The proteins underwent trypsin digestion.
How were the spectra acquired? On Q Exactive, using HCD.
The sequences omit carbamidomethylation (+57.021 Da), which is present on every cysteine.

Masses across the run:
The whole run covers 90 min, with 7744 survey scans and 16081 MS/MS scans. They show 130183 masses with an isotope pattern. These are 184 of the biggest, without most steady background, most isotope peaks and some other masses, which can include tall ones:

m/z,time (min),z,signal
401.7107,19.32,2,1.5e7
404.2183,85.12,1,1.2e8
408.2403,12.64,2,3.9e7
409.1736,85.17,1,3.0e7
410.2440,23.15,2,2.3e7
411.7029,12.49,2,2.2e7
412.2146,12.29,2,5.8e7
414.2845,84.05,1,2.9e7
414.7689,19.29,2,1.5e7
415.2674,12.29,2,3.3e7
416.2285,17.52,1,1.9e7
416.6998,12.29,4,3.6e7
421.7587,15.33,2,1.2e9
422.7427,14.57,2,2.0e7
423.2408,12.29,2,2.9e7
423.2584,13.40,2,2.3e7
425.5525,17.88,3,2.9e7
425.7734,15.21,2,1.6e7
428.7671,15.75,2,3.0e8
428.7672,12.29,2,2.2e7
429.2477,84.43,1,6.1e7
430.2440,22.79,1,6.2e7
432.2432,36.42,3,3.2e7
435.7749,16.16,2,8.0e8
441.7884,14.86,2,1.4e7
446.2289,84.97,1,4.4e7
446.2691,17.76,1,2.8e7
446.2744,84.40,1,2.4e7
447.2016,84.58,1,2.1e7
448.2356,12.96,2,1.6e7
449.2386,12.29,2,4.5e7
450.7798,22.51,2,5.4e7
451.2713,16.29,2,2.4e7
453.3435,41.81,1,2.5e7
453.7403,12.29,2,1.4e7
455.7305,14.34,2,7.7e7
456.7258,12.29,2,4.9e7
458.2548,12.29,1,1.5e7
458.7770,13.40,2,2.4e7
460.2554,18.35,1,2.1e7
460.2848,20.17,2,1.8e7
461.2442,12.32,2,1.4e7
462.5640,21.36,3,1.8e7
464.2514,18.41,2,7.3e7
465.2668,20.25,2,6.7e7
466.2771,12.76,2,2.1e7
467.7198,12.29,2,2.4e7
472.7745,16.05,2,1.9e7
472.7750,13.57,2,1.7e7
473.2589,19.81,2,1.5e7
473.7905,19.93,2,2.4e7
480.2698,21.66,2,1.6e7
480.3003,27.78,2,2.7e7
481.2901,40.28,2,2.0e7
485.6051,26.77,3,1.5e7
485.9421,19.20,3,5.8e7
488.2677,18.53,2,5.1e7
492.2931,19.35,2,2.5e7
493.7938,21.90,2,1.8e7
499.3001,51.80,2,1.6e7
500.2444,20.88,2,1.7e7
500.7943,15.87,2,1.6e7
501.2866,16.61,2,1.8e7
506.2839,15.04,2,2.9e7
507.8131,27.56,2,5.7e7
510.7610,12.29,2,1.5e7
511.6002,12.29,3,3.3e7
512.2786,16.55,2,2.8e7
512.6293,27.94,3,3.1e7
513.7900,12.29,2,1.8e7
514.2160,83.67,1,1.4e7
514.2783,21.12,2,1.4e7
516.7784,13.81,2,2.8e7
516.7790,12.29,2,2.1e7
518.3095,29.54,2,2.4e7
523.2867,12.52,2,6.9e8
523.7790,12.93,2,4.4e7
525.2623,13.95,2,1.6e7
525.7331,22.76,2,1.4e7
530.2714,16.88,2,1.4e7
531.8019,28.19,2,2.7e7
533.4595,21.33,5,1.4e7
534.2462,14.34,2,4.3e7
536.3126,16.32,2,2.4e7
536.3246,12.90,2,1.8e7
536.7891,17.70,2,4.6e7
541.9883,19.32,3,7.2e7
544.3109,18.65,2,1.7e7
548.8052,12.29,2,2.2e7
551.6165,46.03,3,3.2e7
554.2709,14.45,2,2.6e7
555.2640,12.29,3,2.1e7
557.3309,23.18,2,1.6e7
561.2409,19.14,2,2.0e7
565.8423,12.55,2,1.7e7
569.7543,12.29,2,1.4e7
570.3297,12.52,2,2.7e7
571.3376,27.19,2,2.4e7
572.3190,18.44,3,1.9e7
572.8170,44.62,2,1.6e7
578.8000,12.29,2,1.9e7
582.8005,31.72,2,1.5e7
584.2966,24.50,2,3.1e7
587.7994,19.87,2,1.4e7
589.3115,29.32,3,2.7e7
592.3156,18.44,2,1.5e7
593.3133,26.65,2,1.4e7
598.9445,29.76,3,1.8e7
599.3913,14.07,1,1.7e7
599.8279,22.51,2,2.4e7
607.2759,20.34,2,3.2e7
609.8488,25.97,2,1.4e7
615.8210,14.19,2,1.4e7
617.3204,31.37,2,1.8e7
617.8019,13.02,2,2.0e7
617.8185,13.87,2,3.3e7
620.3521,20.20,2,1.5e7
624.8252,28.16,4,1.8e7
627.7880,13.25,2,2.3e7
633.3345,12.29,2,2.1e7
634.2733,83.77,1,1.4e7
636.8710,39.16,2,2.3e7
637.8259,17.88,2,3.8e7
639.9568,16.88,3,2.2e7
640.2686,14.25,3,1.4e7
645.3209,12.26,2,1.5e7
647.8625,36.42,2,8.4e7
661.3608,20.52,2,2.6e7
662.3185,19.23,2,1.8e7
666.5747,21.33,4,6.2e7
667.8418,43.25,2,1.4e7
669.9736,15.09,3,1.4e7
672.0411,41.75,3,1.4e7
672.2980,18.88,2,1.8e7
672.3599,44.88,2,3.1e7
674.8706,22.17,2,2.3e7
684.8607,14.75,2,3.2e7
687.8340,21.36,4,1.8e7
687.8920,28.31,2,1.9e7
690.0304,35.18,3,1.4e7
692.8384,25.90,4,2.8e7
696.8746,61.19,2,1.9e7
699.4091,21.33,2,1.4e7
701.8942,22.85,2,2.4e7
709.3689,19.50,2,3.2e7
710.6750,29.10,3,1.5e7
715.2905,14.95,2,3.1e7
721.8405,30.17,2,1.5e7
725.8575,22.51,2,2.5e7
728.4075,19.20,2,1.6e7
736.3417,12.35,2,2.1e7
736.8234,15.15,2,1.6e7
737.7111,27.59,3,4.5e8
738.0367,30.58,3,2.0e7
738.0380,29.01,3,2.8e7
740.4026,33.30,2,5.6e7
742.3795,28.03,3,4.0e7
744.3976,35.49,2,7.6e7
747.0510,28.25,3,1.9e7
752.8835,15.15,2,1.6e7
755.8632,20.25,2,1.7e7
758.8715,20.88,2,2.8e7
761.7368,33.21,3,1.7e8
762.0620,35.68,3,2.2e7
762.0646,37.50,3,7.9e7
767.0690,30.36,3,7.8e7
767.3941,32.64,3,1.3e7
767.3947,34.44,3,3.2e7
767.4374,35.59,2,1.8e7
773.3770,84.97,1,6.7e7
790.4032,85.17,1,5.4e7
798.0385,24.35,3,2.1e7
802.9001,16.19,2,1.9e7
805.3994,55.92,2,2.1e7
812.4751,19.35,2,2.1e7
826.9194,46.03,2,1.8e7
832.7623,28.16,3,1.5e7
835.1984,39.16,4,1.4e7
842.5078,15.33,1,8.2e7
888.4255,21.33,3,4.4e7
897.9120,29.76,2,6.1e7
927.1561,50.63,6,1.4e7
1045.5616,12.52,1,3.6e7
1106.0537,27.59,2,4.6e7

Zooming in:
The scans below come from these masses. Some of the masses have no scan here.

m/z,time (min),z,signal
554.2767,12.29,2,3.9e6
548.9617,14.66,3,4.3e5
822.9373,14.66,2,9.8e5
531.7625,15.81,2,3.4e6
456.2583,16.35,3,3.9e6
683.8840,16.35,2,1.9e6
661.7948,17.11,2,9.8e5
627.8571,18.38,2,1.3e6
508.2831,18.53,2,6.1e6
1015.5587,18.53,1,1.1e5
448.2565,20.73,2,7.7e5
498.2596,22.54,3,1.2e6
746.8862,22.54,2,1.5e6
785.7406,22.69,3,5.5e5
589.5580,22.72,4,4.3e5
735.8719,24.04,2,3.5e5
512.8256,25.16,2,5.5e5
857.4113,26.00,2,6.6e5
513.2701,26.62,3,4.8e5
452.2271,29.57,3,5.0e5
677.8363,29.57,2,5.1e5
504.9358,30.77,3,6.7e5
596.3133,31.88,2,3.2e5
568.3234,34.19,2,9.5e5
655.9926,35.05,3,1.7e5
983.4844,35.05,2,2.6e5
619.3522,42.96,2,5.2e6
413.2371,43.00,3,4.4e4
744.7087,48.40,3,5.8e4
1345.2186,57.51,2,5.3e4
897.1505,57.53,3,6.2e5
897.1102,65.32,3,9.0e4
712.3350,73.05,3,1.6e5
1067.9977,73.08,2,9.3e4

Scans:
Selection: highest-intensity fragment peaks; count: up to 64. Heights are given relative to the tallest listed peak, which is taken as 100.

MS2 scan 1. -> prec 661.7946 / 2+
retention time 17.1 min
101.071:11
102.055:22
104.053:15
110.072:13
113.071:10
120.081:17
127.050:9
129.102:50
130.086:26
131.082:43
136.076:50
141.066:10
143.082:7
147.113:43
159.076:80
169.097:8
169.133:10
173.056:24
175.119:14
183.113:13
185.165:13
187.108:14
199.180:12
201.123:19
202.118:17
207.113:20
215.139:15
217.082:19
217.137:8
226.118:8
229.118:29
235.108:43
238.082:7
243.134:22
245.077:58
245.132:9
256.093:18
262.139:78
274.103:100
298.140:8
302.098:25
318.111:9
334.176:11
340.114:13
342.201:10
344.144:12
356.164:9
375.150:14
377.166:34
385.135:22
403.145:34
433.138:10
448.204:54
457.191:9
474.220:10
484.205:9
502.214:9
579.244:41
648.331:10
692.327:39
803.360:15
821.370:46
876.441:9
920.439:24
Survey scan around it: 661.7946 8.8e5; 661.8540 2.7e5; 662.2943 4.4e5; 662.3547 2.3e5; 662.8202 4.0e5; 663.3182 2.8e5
Proposed peptides:
1) TGDEVELMADDK, 99%
Peak annotations:
102.055	imm E
104.053	imm M
129.102	y1-H2O
130.086	y1-NH3
131.082	a2
141.066	b2-H2O
147.113	y1
159.076	b2
173.056	int. GD
201.123	int. EV-CO
215.139	int. EL-CO
217.082	int. DE-CO
217.137	int. LM-CO
229.118	int. EV
243.134	int. EL
245.077	int. DE
245.132	int. LM
256.093	b3-H2O
262.139	y2
274.103	b3
302.098	int. GDE
318.111	int. MAD
342.201	int. VEL
344.144	int. DEV
375.150	a4
377.166	y3
385.135	b4-H2O
403.145	b4
433.138	int. MADD
448.204	y4
474.220	a5
484.205	b5-H2O
502.214	b5
579.244	y5
692.327	y6
803.360	y7-H2O
821.370	y7
920.439	y8

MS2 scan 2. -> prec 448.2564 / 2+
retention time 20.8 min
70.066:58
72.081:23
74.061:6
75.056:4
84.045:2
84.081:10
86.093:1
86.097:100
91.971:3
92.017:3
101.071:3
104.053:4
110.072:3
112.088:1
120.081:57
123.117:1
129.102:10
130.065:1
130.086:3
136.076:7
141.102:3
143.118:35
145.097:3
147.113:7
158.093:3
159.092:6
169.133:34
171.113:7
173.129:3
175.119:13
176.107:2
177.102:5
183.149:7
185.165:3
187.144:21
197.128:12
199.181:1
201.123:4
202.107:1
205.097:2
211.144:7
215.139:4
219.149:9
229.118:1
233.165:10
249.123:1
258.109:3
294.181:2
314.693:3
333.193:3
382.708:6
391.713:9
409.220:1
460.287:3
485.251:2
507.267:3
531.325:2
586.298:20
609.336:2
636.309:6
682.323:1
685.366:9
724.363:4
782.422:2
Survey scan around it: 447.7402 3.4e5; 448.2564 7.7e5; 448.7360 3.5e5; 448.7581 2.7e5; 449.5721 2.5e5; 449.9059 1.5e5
Proposed peptides:
1) LPVTFYR, 65%
Peak annotations:
70.066	imm P
72.081	imm V
74.061	imm T
86.097	imm L/I
112.088	imm R-NH3
120.081	imm F
136.076	imm Y
158.093	y1-NH3
169.133	int. PV-CO
173.129	int. VT-CO
175.119	y1
183.149	a2
197.128	int. PV
201.123	int. VT
211.144	b2
249.123	int. TF
382.708	y6-H2O++
391.713	y6++
485.251	y3
586.298	y4
685.366	y5
782.422	y6

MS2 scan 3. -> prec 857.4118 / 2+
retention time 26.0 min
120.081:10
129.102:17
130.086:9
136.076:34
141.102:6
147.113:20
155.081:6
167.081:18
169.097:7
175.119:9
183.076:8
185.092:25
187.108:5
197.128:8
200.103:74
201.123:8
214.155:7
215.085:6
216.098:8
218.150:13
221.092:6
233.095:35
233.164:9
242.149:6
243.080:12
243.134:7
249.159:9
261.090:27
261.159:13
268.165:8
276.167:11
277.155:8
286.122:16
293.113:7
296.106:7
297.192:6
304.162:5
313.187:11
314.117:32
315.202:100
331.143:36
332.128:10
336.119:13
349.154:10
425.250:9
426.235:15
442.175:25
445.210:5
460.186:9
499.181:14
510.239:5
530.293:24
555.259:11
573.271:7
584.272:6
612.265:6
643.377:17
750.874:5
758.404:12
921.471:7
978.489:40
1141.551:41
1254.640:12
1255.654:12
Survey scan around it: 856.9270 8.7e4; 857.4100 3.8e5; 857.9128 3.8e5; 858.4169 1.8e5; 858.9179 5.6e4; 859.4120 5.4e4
Proposed peptides:
1) EMAQLYGYDISQPAK, 99%
Peak annotations:
129.102	y1-H2O
130.086	y1-NH3
136.076	imm Y
141.102	int. PA-CO
147.113	y1
169.097	int. PA
200.103	int. AQ
201.123	y2-NH3
214.155	int. QL-CO
216.098	int. SQ
218.150	y2
221.092	int. YG
233.095	a2
242.149	int. QL
243.080	b2-H2O
249.159	int. LY-CO
261.090	b2
277.155	int. LY
297.192	y3-H2O
313.187	int. AQL
314.117	b3-H2O
315.202	y3
331.143	int. MAQ
332.128	b3
336.119	int. GYD
425.250	y4-H2O
426.235	y4-NH3
442.175	b4-H2O
460.186	b4
499.181	int. YGYD
530.293	y5
555.259	b5-H2O
573.271	b5
643.377	y6
758.404	y7
921.471	y8
978.489	y9
1141.551	y10
1254.640	y11
1255.654	y11 iso1

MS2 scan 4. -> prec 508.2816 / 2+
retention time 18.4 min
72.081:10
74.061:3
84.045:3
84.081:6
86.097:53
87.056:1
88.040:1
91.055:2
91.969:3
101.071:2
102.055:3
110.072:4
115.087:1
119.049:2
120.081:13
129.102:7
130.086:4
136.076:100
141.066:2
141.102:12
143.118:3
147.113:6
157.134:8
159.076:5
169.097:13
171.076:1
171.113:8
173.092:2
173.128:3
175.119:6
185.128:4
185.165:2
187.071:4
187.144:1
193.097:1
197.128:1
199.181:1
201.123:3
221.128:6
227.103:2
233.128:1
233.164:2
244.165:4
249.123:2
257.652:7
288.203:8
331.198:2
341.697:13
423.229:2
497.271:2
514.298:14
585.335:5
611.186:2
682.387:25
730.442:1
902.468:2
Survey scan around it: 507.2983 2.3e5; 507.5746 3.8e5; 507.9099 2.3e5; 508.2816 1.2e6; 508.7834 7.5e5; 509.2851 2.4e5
Proposed peptides:
1) IGYPAPELR, 95%
Peak annotations:
84.045	imm E-H2O
86.097	imm L/I
102.055	imm E
136.076	imm Y
141.102	int. PA-CO
143.118	a2
169.097	int. PA
171.113	b2
175.119	y1
227.103	int. PE
257.652	y4++
288.203	y2
341.697	y6++
423.229	y7++
497.271	y4-NH3
514.298	y4
585.335	y5
682.387	y6
902.468	y8

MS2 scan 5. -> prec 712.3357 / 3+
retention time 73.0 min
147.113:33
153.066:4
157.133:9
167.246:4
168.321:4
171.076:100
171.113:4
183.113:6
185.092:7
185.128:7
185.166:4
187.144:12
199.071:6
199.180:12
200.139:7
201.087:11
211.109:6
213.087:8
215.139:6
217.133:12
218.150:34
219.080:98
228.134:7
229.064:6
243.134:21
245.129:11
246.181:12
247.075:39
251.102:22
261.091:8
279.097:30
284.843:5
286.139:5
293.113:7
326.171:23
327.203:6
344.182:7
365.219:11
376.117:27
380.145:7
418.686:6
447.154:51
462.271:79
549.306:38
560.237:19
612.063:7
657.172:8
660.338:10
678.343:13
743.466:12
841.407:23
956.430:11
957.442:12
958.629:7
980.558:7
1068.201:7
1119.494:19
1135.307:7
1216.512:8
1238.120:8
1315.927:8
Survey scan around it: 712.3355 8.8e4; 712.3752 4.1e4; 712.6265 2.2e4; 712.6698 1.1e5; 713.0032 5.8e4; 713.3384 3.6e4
Proposed peptides:
1) DMEAILETIYDYESPFAK, 99%
Peak annotations:
147.113	y1
157.133	int. AI-CO
183.113	y3++
185.092	int. SP
185.128	int. AI
187.144	int. TI-CO
200.139	y2-H2O
201.087	int. EA
215.139	int. TI
217.133	int. PF-CO
218.150	y2
219.080	a2
229.064	b2-H2O
243.134	int. LE
245.129	int. PF
247.075	b2
251.102	int. YD-CO
261.091	int. ME
279.097	int. YD
293.113	int. YE
326.171	int. LET-H2O
344.182	int. LET
365.219	y3
376.117	b3
380.145	int. YES
447.154	b4
462.271	y4
549.306	y5
560.237	b5
660.338	y6-H2O
678.343	y6
841.407	y7
956.430	y8
957.442	y8 iso1
1119.494	y9

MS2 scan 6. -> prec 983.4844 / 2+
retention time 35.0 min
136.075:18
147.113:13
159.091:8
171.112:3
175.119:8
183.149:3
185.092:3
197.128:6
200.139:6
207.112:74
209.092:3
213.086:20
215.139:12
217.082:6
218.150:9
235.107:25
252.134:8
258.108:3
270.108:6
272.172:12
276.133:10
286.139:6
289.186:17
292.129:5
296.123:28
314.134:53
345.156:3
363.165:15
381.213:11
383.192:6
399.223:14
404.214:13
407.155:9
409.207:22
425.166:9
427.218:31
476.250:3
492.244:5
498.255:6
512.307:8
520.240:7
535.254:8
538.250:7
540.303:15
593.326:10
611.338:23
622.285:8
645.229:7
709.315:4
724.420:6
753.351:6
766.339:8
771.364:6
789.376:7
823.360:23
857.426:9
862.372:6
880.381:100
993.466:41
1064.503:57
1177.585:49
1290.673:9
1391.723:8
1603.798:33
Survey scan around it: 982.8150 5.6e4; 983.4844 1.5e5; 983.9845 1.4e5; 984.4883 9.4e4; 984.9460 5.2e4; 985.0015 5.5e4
Proposed peptides:
1) SFQPDTIIAIGGGSSMDAAK, 99%
Peak annotations:
147.113	y1
171.112	int. IG
185.092	int. PD-CO
197.128	int. TI-H2O
200.139	y2-H2O
207.112	a2
213.086	int. PD
215.139	int. TI
217.082	int. DT
218.150	y2
235.107	b2
258.108	int. DAA
276.133	int. FQ
289.186	y3
296.123	int. PDT-H2O
314.134	int. PDT
345.156	b3-H2O
363.165	b3
404.214	y4
427.218	int. PDTI
535.254	y5
540.303	int. PDTII
611.338	int. PDTIIA
622.285	y6
709.315	y7
766.339	y8
771.364	b7-H2O
789.376	b7
823.360	y9
857.426	y18-H2O++
862.372	y10-H2O
880.381	y10
993.466	y11
1064.503	y12
1177.585	y13
1290.673	y14
1391.723	y15
1603.798	y17

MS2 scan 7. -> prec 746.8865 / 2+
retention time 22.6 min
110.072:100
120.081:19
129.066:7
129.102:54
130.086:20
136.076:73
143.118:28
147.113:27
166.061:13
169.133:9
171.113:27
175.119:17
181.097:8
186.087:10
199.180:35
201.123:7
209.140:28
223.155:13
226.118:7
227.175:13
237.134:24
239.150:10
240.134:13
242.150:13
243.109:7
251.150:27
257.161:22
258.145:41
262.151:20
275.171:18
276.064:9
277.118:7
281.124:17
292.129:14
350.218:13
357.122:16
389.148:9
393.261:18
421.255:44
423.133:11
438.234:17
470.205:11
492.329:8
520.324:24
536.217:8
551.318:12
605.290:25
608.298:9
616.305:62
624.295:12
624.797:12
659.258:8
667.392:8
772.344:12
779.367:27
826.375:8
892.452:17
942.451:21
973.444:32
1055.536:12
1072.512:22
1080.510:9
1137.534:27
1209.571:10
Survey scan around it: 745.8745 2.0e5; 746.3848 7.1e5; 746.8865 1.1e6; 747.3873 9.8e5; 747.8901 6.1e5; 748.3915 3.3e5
Proposed peptides:
1) AVIHVFCDLYQK, 99%
Peak annotations:
110.072	imm H
120.081	imm F
129.102	y1-H2O
130.086	y1-NH3
136.076	imm Y
143.118	a2
147.113	y1
171.113	b2
209.140	int. HV-CO
223.155	int. IH-CO
237.134	int. HV
251.150	int. IH
257.161	y2-H2O
258.145	y2-NH3
275.171	y2
276.064	int. CD
292.129	int. YQ
350.218	int. VIH
389.148	int. CDL
393.261	a4
421.255	b4
423.133	int. FCD
438.234	y3
492.329	a5
520.324	b5
536.217	int. FCDL
551.318	y4
605.290	y9++
667.392	b6
826.375	y6
942.451	b8
973.444	y7
1055.536	b9
1072.512	y8
1209.571	y9

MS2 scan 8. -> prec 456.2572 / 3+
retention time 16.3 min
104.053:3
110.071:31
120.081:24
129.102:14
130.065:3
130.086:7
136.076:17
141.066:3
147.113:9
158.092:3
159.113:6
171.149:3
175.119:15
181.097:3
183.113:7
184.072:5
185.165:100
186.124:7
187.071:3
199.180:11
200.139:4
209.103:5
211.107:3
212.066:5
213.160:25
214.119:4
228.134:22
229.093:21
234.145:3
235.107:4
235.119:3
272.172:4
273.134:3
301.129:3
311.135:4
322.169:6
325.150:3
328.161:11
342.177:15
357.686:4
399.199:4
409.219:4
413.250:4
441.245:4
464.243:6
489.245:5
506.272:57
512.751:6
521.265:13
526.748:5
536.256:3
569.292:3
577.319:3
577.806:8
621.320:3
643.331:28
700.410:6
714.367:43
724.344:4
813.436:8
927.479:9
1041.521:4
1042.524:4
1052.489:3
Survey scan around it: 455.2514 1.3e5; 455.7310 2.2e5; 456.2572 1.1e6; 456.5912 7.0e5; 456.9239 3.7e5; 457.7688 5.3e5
Proposed peptides:
1) VIINNVAHPSFR, 99%
Peak annotations:
110.071	imm H
120.081	imm F
158.092	y1-NH3
175.119	y1
185.165	a2
186.124	int. NV-CO
200.139	int. IN-CO
209.103	int. AH
213.160	b2
214.119	int. NV
228.134	int. IN
229.093	int. NN
235.107	int. SF
235.119	int. HP
322.169	y5++
328.161	int. NNV
342.177	int. INN
357.686	y6++
399.199	int. NNVA
409.219	y3
441.245	int. INNV
464.243	y8++
489.245	y4-NH3
506.272	y4
512.751	y9-NH3++
521.265	y9++
569.292	y10-NH3++
577.806	y10++
643.331	y5
714.367	y6
813.436	y7
927.479	y8
1041.521	y9
1042.524	y9 iso1

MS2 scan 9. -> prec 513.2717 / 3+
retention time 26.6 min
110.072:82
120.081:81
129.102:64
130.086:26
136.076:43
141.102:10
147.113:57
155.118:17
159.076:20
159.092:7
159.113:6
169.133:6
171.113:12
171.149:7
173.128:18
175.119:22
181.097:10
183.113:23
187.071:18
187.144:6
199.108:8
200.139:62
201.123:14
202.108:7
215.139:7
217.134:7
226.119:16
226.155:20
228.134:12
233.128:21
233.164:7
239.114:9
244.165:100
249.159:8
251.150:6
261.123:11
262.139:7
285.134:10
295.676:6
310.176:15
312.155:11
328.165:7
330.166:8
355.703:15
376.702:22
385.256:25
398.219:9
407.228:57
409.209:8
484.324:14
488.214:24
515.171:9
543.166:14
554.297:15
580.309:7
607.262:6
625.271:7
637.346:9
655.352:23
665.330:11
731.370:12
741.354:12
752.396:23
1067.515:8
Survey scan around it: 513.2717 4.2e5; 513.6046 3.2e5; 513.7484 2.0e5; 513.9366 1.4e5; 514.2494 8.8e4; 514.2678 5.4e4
Proposed peptides:
1) LFHTVGMPTFPYK, 90%
Peak annotations:
110.072	imm H
120.081	imm F
129.102	y1-H2O
130.086	y1-NH3
136.076	imm Y
147.113	y1
233.164	a2
310.176	y2
376.702	y6++
398.219	b3
407.228	y3
554.297	y4
637.346	b6-H2O
655.352	b6
752.396	y6

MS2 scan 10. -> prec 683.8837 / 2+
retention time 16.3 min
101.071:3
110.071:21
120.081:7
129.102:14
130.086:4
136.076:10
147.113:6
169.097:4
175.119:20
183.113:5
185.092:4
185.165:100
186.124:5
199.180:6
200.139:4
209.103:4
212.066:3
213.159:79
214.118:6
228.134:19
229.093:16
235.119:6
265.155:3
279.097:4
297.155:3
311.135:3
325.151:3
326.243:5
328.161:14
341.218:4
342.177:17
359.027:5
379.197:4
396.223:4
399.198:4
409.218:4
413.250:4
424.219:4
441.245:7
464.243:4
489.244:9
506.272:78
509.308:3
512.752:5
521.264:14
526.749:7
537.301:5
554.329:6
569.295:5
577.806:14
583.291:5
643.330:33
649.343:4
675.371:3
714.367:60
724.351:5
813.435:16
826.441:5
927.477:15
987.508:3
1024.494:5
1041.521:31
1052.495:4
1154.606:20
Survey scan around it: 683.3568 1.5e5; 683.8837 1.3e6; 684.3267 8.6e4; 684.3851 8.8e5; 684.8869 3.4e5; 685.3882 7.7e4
The same neutral mass as scan 8, at another charge and at about the same time. Recurring here: that scan's y5, y6, y7, y8, y8++, y9, y9++ and y10++.
Proposed peptides:
1) VIINNVAHPSFR, 99%
Peak annotations:
110.071	imm H
120.081	imm F
175.119	y1
185.092	int. PS
185.165	a2
186.124	int. NV-CO
200.139	int. IN-CO
209.103	int. AH
213.159	b2
214.118	int. NV
228.134	int. IN
229.093	int. NN
235.119	int. HP
326.243	b3
328.161	int. NNV
341.218	int. IIN
342.177	int. INN
399.198	int. NNVA
409.218	y3
441.245	int. INNV
464.243	y8++
489.244	y4-NH3
506.272	y4
512.752	y9-NH3++
521.264	y9++
537.301	b5-NH3
554.329	b5
569.295	y10-NH3++
577.806	y10++
643.330	y5
675.371	parent-NH3++
714.367	y6
813.435	y7
927.477	y8
1024.494	y9-NH3
1041.521	y9
1154.606	y10

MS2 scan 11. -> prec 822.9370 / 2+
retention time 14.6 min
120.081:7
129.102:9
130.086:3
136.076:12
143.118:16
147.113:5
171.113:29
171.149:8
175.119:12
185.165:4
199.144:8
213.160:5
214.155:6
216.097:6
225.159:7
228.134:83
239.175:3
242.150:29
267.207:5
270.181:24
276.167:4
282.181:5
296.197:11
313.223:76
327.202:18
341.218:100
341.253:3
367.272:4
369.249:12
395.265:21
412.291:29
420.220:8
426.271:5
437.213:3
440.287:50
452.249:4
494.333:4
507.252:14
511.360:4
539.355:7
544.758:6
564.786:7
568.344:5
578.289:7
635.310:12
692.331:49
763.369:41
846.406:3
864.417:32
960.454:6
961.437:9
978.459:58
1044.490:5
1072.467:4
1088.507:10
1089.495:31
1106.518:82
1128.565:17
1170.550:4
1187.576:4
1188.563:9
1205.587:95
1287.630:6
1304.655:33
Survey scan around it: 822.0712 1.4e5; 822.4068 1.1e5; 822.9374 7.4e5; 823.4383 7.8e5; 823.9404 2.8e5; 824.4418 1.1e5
Proposed peptides:
1) VAGLVVQNTAGGASGSTR, 99%
Peak annotations:
143.118	a2
171.113	b2
171.149	int. VV-CO
175.119	y1
185.165	int. LV-CO
199.144	int. VV
213.160	int. LV
216.097	int. NT
228.134	b3
242.150	int. AGL
270.181	int. GLV
276.167	y2
313.223	a4
327.202	int. VVQ
341.218	b4
369.249	int. GLVV
412.291	a5
420.220	y4
440.287	b5
507.252	y5
511.360	a6
539.355	b6
544.758	y12-H2O++
578.289	y6
635.310	y7
692.331	y8
763.369	y9
846.406	y10-H2O
864.417	y10
960.454	y11-H2O
961.437	y11-NH3
978.459	y11
1088.507	y12-H2O
1089.495	y12-NH3
1106.518	y12
1187.576	y13-H2O
1188.563	y13-NH3
1205.587	y13
1287.630	y14-NH3
1304.655	y14

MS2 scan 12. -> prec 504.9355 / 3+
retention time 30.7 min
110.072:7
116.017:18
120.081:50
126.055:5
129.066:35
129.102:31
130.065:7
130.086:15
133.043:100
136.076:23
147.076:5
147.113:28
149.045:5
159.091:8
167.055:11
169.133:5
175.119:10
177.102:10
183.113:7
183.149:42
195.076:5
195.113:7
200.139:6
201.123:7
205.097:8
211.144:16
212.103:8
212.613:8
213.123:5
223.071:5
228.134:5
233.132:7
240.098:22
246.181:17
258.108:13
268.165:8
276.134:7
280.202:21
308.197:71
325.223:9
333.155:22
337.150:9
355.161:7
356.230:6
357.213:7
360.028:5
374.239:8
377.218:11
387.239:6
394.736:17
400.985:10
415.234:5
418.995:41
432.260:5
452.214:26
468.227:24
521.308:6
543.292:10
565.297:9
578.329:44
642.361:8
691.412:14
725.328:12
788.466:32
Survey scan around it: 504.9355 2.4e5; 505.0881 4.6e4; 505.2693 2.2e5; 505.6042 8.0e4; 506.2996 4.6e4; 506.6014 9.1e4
Proposed peptides:
1) EQPPLCPLGFQVK, 99%
Peak annotations:
120.081	imm F
129.102	y1-H2O
130.086	y1-NH3
133.043	imm C(cam)
147.113	y1
240.098	b2-H2O
246.181	y2
258.108	b2
268.165	int. PLG
308.197	int. PPL
333.155	int. GFQ
337.150	b3-H2O
355.161	b3
356.230	y3-H2O
357.213	y3-NH3
374.239	y3
394.736	y7++
415.234	int. PLGF
452.214	b4
468.227	int. PPLC
521.308	y4
543.292	int. PLGFQ
565.297	b5
578.329	y5
642.361	int. PLGFQV
691.412	y6
725.328	b6
788.466	y7

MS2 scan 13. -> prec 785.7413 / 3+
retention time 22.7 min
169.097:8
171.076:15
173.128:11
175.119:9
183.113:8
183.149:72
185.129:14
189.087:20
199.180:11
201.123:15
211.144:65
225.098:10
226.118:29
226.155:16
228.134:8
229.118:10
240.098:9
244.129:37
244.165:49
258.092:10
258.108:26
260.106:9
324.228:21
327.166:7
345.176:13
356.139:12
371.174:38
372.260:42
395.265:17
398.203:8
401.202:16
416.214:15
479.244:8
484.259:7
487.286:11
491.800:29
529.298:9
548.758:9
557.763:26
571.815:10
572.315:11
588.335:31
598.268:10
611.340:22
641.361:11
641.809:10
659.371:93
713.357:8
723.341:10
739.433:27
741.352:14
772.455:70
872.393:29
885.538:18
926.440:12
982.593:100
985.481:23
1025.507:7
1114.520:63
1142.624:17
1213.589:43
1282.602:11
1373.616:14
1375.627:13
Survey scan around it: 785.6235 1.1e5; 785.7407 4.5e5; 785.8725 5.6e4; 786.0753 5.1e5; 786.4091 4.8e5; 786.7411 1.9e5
Proposed peptides:
1) TSSLQSHMLEVCPLIATDKPK, 99%
Peak annotations:
171.076	b2-H2O
173.128	int. SL-CO
183.113	int. SL-H2O
183.149	int. PL-CO
185.129	int. IA
189.087	b2
201.123	int. SL
211.144	int. PL
225.098	int. SH
226.155	y2-H2O
229.118	int. EV
244.129	int. DK
244.165	y2
258.092	int. CP
258.108	b3-H2O
260.106	int. VC
324.228	int. PLI
327.166	int. TDK-H2O
345.176	int. TDK
356.139	int. SHM
371.174	int. CPL
372.260	y3
395.265	int. PLIA
401.202	int. IATD
416.214	int. SSLQ
484.259	int. CPLI
487.286	y4
491.800	y9++
548.758	b10-H2O++
557.763	b10++
571.815	y10++
572.315	y10++ iso1
588.335	y5
611.340	int. PLIATD
641.361	y6-H2O
659.371	y6
713.357	a7
723.341	b7-H2O
741.352	b7
772.455	y7
872.393	b8
885.538	y8
982.593	y9
985.481	b9
1114.520	b10
1142.624	y10
1213.589	b11
1373.616	b12

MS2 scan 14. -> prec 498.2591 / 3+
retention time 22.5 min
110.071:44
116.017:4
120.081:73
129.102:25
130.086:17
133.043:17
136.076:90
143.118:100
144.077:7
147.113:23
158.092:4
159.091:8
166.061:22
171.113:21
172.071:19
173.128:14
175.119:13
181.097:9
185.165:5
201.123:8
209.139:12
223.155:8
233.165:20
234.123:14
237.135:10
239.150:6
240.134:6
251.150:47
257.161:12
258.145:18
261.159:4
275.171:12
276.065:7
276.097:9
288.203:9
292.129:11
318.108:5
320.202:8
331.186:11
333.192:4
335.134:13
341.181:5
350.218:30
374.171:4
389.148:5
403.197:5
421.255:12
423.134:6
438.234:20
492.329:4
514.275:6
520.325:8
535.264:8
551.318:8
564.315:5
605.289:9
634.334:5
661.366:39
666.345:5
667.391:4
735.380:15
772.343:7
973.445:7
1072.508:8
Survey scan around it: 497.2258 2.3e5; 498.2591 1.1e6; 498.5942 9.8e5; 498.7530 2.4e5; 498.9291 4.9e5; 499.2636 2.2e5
Same neutral mass as scan 7, in a different charge state and at about the same time. Shared peaks include that scan's b6, y1, y2, y3, y4, y7, y8 and y9++.
Proposed peptides:
1) AVIHVFCDLYQK, 99%
Peak annotations:
110.071	imm H
120.081	imm F
129.102	y1-H2O
130.086	y1-NH3
133.043	imm C(cam)
136.076	imm Y
143.118	a2
147.113	y1
171.113	b2
209.139	int. HV-CO
223.155	int. IH-CO
237.135	int. HV
251.150	int. IH
257.161	y2-H2O
258.145	y2-NH3
275.171	y2
276.065	int. CD
292.129	int. YQ
350.218	int. VIH
389.148	int. CDL
421.255	b4
423.134	int. FCD
438.234	y3
492.329	a5
520.325	b5
551.318	y4
605.289	y9++
666.345	y5
667.391	b6
973.445	y7
1072.508	y8

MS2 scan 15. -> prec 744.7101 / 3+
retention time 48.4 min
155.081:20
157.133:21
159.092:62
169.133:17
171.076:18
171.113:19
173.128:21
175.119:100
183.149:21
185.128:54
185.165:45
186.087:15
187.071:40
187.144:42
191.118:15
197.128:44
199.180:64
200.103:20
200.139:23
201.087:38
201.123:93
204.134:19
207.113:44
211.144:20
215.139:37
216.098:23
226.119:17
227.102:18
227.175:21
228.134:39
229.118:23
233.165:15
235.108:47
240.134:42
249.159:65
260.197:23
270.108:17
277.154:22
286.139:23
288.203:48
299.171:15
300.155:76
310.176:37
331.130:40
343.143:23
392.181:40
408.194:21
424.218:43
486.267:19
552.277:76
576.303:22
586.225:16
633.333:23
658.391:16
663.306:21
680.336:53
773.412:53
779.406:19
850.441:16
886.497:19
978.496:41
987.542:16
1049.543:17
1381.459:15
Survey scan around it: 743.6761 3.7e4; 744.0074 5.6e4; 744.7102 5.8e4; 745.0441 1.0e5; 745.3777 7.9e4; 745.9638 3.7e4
Proposed peptides:
1) LADLYLMYAEAGAAVQGANYK, 99%
Peak annotations:
157.133	a2
185.128	b2
200.103	int. AGA
299.171	int. AVQ
300.155	b3
310.176	y2
392.181	int. DLY
408.194	int. YLM
424.218	y3
552.277	y5
576.303	b5
663.306	y6-NH3
680.336	y6
779.406	y7
850.441	y8
978.496	y10
1049.543	y11

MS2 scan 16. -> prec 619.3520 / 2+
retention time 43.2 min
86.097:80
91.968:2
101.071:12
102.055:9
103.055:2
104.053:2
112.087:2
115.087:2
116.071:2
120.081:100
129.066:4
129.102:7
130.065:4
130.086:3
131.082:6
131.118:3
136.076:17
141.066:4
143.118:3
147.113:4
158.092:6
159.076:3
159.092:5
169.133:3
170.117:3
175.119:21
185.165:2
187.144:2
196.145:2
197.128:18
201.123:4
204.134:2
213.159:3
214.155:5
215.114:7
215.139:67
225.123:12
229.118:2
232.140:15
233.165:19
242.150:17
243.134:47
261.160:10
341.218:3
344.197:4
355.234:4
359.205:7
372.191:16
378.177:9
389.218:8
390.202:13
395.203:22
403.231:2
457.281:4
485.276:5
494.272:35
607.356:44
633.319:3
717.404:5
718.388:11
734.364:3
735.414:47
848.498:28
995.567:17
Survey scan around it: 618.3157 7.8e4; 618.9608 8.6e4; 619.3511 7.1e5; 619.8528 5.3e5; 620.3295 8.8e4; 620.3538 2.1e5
Proposed peptides:
1) ELFLQIVYGR, 99%
Peak annotations:
86.097	imm L/I
101.071	imm Q
102.055	a1
112.087	imm R-NH3
120.081	imm F
136.076	imm Y
158.092	y1-NH3
175.119	y1
185.165	int. IV-CO
213.159	int. IV
214.155	int. LQ-CO
215.114	y2-NH3
215.139	a2
225.123	b2-H2O
232.140	y2
233.165	int. LF-CO
242.150	int. LQ
243.134	b2
261.160	int. LF
341.218	int. QIV
355.234	int. LQI
372.191	b3-H2O
378.177	y3-NH3
389.218	int. FLQ
390.202	b3
395.203	y3
485.276	b4-H2O
494.272	y4
607.356	y5
718.388	y6-NH3
735.414	y6
848.498	y7
995.567	y8

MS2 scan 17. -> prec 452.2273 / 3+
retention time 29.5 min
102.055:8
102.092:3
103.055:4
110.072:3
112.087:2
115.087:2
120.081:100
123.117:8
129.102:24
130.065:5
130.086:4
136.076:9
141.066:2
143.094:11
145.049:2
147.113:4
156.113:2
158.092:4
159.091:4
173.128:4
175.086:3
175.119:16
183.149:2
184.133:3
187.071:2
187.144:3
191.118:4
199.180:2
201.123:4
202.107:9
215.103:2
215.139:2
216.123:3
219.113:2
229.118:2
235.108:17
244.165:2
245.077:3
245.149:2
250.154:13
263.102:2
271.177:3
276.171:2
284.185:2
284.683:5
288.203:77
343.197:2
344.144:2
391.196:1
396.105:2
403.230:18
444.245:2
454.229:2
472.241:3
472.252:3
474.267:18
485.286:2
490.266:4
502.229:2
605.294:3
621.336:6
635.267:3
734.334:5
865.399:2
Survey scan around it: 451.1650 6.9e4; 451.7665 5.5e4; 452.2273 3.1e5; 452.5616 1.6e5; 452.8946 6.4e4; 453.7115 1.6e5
Proposed peptides:
1) DFKVDEFADIR, 99%
Peak annotations:
102.055	imm E
112.087	imm R-NH3
120.081	imm F
158.092	y1-NH3
175.119	y1
187.071	int. AD
191.118	int. FA-CO
201.123	int. DI-CO
215.103	int. VD
219.113	int. FA
229.118	int. DI
235.108	a2
245.077	int. DE
263.102	b2
271.177	y2-NH3
276.171	int. FK
288.203	y2
343.197	int. KVD
344.144	int. VDE
391.196	b3
403.230	y3
472.241	int. KVDE
472.252	b4-H2O
474.267	y4
490.266	b4
605.294	b5
621.336	y5
734.334	b6
865.399	y7

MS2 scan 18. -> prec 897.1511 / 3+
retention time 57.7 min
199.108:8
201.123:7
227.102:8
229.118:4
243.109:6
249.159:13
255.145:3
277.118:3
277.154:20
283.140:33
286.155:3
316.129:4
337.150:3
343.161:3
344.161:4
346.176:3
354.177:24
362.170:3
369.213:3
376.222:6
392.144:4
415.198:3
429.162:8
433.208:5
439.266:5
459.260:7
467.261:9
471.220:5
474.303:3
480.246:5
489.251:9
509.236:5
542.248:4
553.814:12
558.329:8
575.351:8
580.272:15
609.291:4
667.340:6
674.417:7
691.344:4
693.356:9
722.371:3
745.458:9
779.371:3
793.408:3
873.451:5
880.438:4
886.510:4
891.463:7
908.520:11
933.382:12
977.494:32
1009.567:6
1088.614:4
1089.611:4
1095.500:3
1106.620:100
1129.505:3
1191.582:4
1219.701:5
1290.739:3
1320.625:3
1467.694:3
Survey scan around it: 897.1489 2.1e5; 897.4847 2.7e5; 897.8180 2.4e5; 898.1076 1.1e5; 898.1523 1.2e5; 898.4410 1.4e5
Proposed peptides:
1) YLVWESLPEPGQAIPTYAVTSVLR, 99%
Peak annotations:
199.108	int. PT
201.123	int. SL
227.102	int. PE
249.159	a2
277.154	b2
283.140	int. PGQ
286.155	int. VW
316.129	int. WE
344.161	int. PTY-H2O
354.177	int. PGQA
362.170	int. PTY
376.222	b3
415.198	int. VWE
433.208	int. PTYA
467.261	int. PGQAI
474.303	y4
509.236	int. PEPGQ
553.814	y10++
558.329	y5-NH3
575.351	y5
580.272	int. PEPGQA
674.417	y6
691.344	b5
745.458	y7
873.451	b7-H2O
891.463	b7
908.520	y8
1009.567	y9
1088.614	y10-H2O
1089.611	y10-H2O iso1
1106.620	y10
1219.701	y11
1290.739	y12

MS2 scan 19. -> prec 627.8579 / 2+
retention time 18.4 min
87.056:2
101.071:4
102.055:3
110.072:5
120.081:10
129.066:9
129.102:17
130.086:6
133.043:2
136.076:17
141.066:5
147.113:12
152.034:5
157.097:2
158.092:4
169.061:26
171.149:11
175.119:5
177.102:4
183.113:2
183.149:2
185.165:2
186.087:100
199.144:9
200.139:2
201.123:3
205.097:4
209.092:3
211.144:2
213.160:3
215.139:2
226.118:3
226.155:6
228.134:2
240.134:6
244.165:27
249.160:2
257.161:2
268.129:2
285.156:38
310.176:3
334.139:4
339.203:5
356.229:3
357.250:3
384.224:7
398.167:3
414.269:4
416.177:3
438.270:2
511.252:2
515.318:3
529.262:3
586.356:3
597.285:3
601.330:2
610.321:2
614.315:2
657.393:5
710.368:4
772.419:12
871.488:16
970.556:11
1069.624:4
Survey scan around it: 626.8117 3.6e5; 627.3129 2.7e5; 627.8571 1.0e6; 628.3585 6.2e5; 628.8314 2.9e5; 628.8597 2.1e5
Proposed peptides:
1) GQVVVDAATGLPK, 99%
Peak annotations:
101.071	imm Q
129.102	y1-H2O
130.086	y1-NH3
147.113	y1
158.092	a2
169.061	b2-NH3
171.149	int. VV-CO
183.149	int. LP-CO
186.087	b2
199.144	int. VV
200.139	int. QV-CO
211.144	int. LP
226.155	y2-H2O
228.134	int. QV
244.165	y2
257.161	a3
268.129	b3-NH3
285.156	b3
356.229	a4
357.250	y3
384.224	b4
414.269	y4
515.318	y5
586.356	y6
657.393	y7
772.419	y8
871.488	y9
970.556	y10
1069.624	y11

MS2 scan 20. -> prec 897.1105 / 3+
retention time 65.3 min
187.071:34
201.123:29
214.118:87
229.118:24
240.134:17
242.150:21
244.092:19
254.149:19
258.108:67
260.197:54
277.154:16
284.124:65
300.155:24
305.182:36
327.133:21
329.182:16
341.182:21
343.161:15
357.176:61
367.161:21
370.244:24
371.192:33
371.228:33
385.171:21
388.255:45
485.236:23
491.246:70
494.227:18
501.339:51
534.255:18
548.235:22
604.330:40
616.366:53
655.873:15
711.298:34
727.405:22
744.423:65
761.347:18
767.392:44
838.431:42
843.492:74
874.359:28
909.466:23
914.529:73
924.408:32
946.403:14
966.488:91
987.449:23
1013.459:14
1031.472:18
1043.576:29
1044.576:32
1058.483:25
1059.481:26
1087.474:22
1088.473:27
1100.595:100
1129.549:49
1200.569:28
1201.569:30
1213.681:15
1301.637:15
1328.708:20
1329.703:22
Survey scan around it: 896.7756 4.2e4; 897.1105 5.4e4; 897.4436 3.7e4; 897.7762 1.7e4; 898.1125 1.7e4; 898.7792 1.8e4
Proposed peptides:
1) GGVLDMETEVVSGLTAYGAAYIGEGTK selected as M+1, 90%
Peak annotations:
214.118	b3
244.092	int. GEG
300.155	int. IGE
305.182	y3
357.176	int. IGEG
491.246	y5
604.330	y6
767.392	y7
838.431	y8
909.466	y9
966.488	y10
1013.459	b10-H2O
1031.472	b10
1129.549	y11
1301.637	y13

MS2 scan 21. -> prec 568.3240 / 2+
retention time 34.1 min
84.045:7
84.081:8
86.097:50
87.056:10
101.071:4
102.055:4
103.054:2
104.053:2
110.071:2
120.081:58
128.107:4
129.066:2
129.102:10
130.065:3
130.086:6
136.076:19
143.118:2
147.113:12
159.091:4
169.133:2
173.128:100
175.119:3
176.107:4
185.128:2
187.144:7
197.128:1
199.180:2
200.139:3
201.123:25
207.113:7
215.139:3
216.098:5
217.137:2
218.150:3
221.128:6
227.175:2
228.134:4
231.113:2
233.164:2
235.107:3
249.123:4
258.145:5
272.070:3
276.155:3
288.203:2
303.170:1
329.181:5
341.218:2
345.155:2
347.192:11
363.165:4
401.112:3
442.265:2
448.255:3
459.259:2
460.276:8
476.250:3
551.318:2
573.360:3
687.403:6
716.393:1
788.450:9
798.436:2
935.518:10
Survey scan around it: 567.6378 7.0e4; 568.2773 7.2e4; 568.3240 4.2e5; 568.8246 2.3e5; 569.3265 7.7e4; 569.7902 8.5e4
Proposed peptides:
1) SLFTNILAEK, 99%
Peak annotations:
84.045	imm E-H2O
84.081	imm K-NH3
86.097	imm L/I
87.056	imm N
102.055	imm E
120.081	imm F
129.102	y1-H2O
130.086	y1-NH3
147.113	y1
173.128	a2
185.128	int. LA
199.180	int. IL-CO
200.139	int. NI-CO
201.123	b2
216.098	int. TN
221.128	int. FT-CO
227.175	int. IL
228.134	int. NI
231.113	int. FT-H2O
249.123	int. FT
258.145	y2-H2O
276.155	y2
329.181	y3-H2O
341.218	int. NIL
345.155	int. FTN-H2O
347.192	y3
363.165	int. FTN
442.265	y4-H2O
459.259	y8-H2O++
460.276	y4
476.250	int. LFTN
573.360	y5
687.403	y6
788.450	y7
935.518	y8

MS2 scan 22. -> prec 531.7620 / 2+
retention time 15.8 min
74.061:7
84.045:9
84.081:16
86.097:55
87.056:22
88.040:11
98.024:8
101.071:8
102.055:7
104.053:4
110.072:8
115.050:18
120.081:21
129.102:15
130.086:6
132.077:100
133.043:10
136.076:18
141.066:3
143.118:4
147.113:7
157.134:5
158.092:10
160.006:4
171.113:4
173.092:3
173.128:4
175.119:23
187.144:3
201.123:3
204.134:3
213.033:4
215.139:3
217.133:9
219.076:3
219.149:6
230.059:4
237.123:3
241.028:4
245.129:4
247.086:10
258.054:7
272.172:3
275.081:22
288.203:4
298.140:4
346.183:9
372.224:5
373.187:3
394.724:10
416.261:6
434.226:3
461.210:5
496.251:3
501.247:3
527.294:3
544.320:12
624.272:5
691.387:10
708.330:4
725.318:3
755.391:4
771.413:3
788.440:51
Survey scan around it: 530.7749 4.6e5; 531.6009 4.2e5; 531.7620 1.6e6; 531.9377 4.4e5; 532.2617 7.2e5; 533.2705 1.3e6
Proposed peptides:
1) NCPFQQLR, 99%
Peak annotations:
84.045	imm Q-NH3
86.097	imm L/I
87.056	a1
101.071	imm Q
120.081	imm F
133.043	imm C(cam)
158.092	y1-NH3
175.119	y1
217.133	int. PF-CO
245.129	int. PF
247.086	a2
258.054	b2-NH3
275.081	b2
288.203	y2
373.187	int. PFQ
394.724	y6++
416.261	y3
501.247	int. PFQQ
527.294	y4-NH3
544.320	y4
691.387	y5
771.413	y6-NH3
788.440	y6

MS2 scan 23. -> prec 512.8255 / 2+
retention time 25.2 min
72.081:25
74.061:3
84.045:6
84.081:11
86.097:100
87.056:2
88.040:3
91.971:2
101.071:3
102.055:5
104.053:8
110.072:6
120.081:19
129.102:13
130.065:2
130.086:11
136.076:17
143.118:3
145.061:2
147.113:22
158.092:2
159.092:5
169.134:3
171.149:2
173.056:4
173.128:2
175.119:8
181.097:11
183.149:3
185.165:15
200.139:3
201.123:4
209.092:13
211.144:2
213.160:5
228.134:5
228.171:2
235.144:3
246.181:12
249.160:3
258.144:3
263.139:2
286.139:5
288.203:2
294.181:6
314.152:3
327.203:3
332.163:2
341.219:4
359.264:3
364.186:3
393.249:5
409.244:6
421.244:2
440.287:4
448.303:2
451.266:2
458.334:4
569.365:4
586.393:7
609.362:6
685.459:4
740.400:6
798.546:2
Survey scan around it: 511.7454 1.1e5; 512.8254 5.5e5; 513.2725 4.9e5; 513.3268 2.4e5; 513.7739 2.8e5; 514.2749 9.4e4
Proposed peptides:
1) EPLVQVLVK, 99%
Peak annotations:
72.081	imm V
84.045	imm E-H2O
84.081	imm K-NH3
86.097	imm L/I
101.071	imm Q
102.055	a1
129.102	y1-H2O
130.086	y1-NH3
147.113	y1
183.149	int. PL-CO
185.165	int. LV-CO
200.139	int. VQ-CO
209.092	b2-H2O
211.144	int. PL
213.160	int. LV
228.134	int. VQ
228.171	y2-H2O
246.181	y2
327.203	int. VQV
341.219	int. LVQ
359.264	y3
421.244	b4-H2O
440.287	int. LVQV
448.303	y8++
458.334	y4
569.365	y5-NH3
586.393	y5
685.459	y6
798.546	y7

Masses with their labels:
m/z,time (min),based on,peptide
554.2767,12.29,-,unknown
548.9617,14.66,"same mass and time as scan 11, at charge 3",VAGLVVQNTAGGASGSTR
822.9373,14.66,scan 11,VAGLVVQNTAGGASGSTR
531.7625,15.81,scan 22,NCPFQQLR
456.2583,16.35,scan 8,VIINNVAHPSFR
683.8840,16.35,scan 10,VIINNVAHPSFR
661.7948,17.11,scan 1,TGDEVELMADDK
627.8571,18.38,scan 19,GQVVVDAATGLPK
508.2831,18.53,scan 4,IGYPAPELR
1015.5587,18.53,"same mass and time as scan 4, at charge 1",IGYPAPELR
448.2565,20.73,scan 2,LPVTFYR (uncertain)
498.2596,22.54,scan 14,AVIHVFCDLYQK
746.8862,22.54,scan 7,AVIHVFCDLYQK
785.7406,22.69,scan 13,TSSLQSHMLEVCPLIATDKPK
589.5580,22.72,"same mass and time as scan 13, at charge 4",TSSLQSHMLEVCPLIATDKPK
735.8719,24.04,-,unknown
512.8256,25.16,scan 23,EPLVQVLVK
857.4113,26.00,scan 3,EMAQLYGYDISQPAK
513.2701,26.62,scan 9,LFHTVGMPTFPYK
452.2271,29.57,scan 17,DFKVDEFADIR
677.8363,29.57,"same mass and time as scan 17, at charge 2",DFKVDEFADIR
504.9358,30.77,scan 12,EQPPLCPLGFQVK
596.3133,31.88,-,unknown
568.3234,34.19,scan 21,SLFTNILAEK
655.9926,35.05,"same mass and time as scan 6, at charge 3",SFQPDTIIAIGGGSSMDAAK
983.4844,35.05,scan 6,SFQPDTIIAIGGGSSMDAAK
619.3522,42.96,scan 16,ELFLQIVYGR
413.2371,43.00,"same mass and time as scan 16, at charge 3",ELFLQIVYGR
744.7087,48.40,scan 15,LADLYLMYAEAGAAVQGANYK
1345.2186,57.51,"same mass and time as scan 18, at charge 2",YLVWESLPEPGQAIPTYAVTSVLR
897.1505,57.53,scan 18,YLVWESLPEPGQAIPTYAVTSVLR
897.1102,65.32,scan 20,GGVLDMETEVVSGLTAYGAAYIGEGTK selected as M+1
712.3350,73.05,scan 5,DMEAILETIYDYESPFAK
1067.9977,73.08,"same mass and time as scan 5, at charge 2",DMEAILETIYDYESPFAK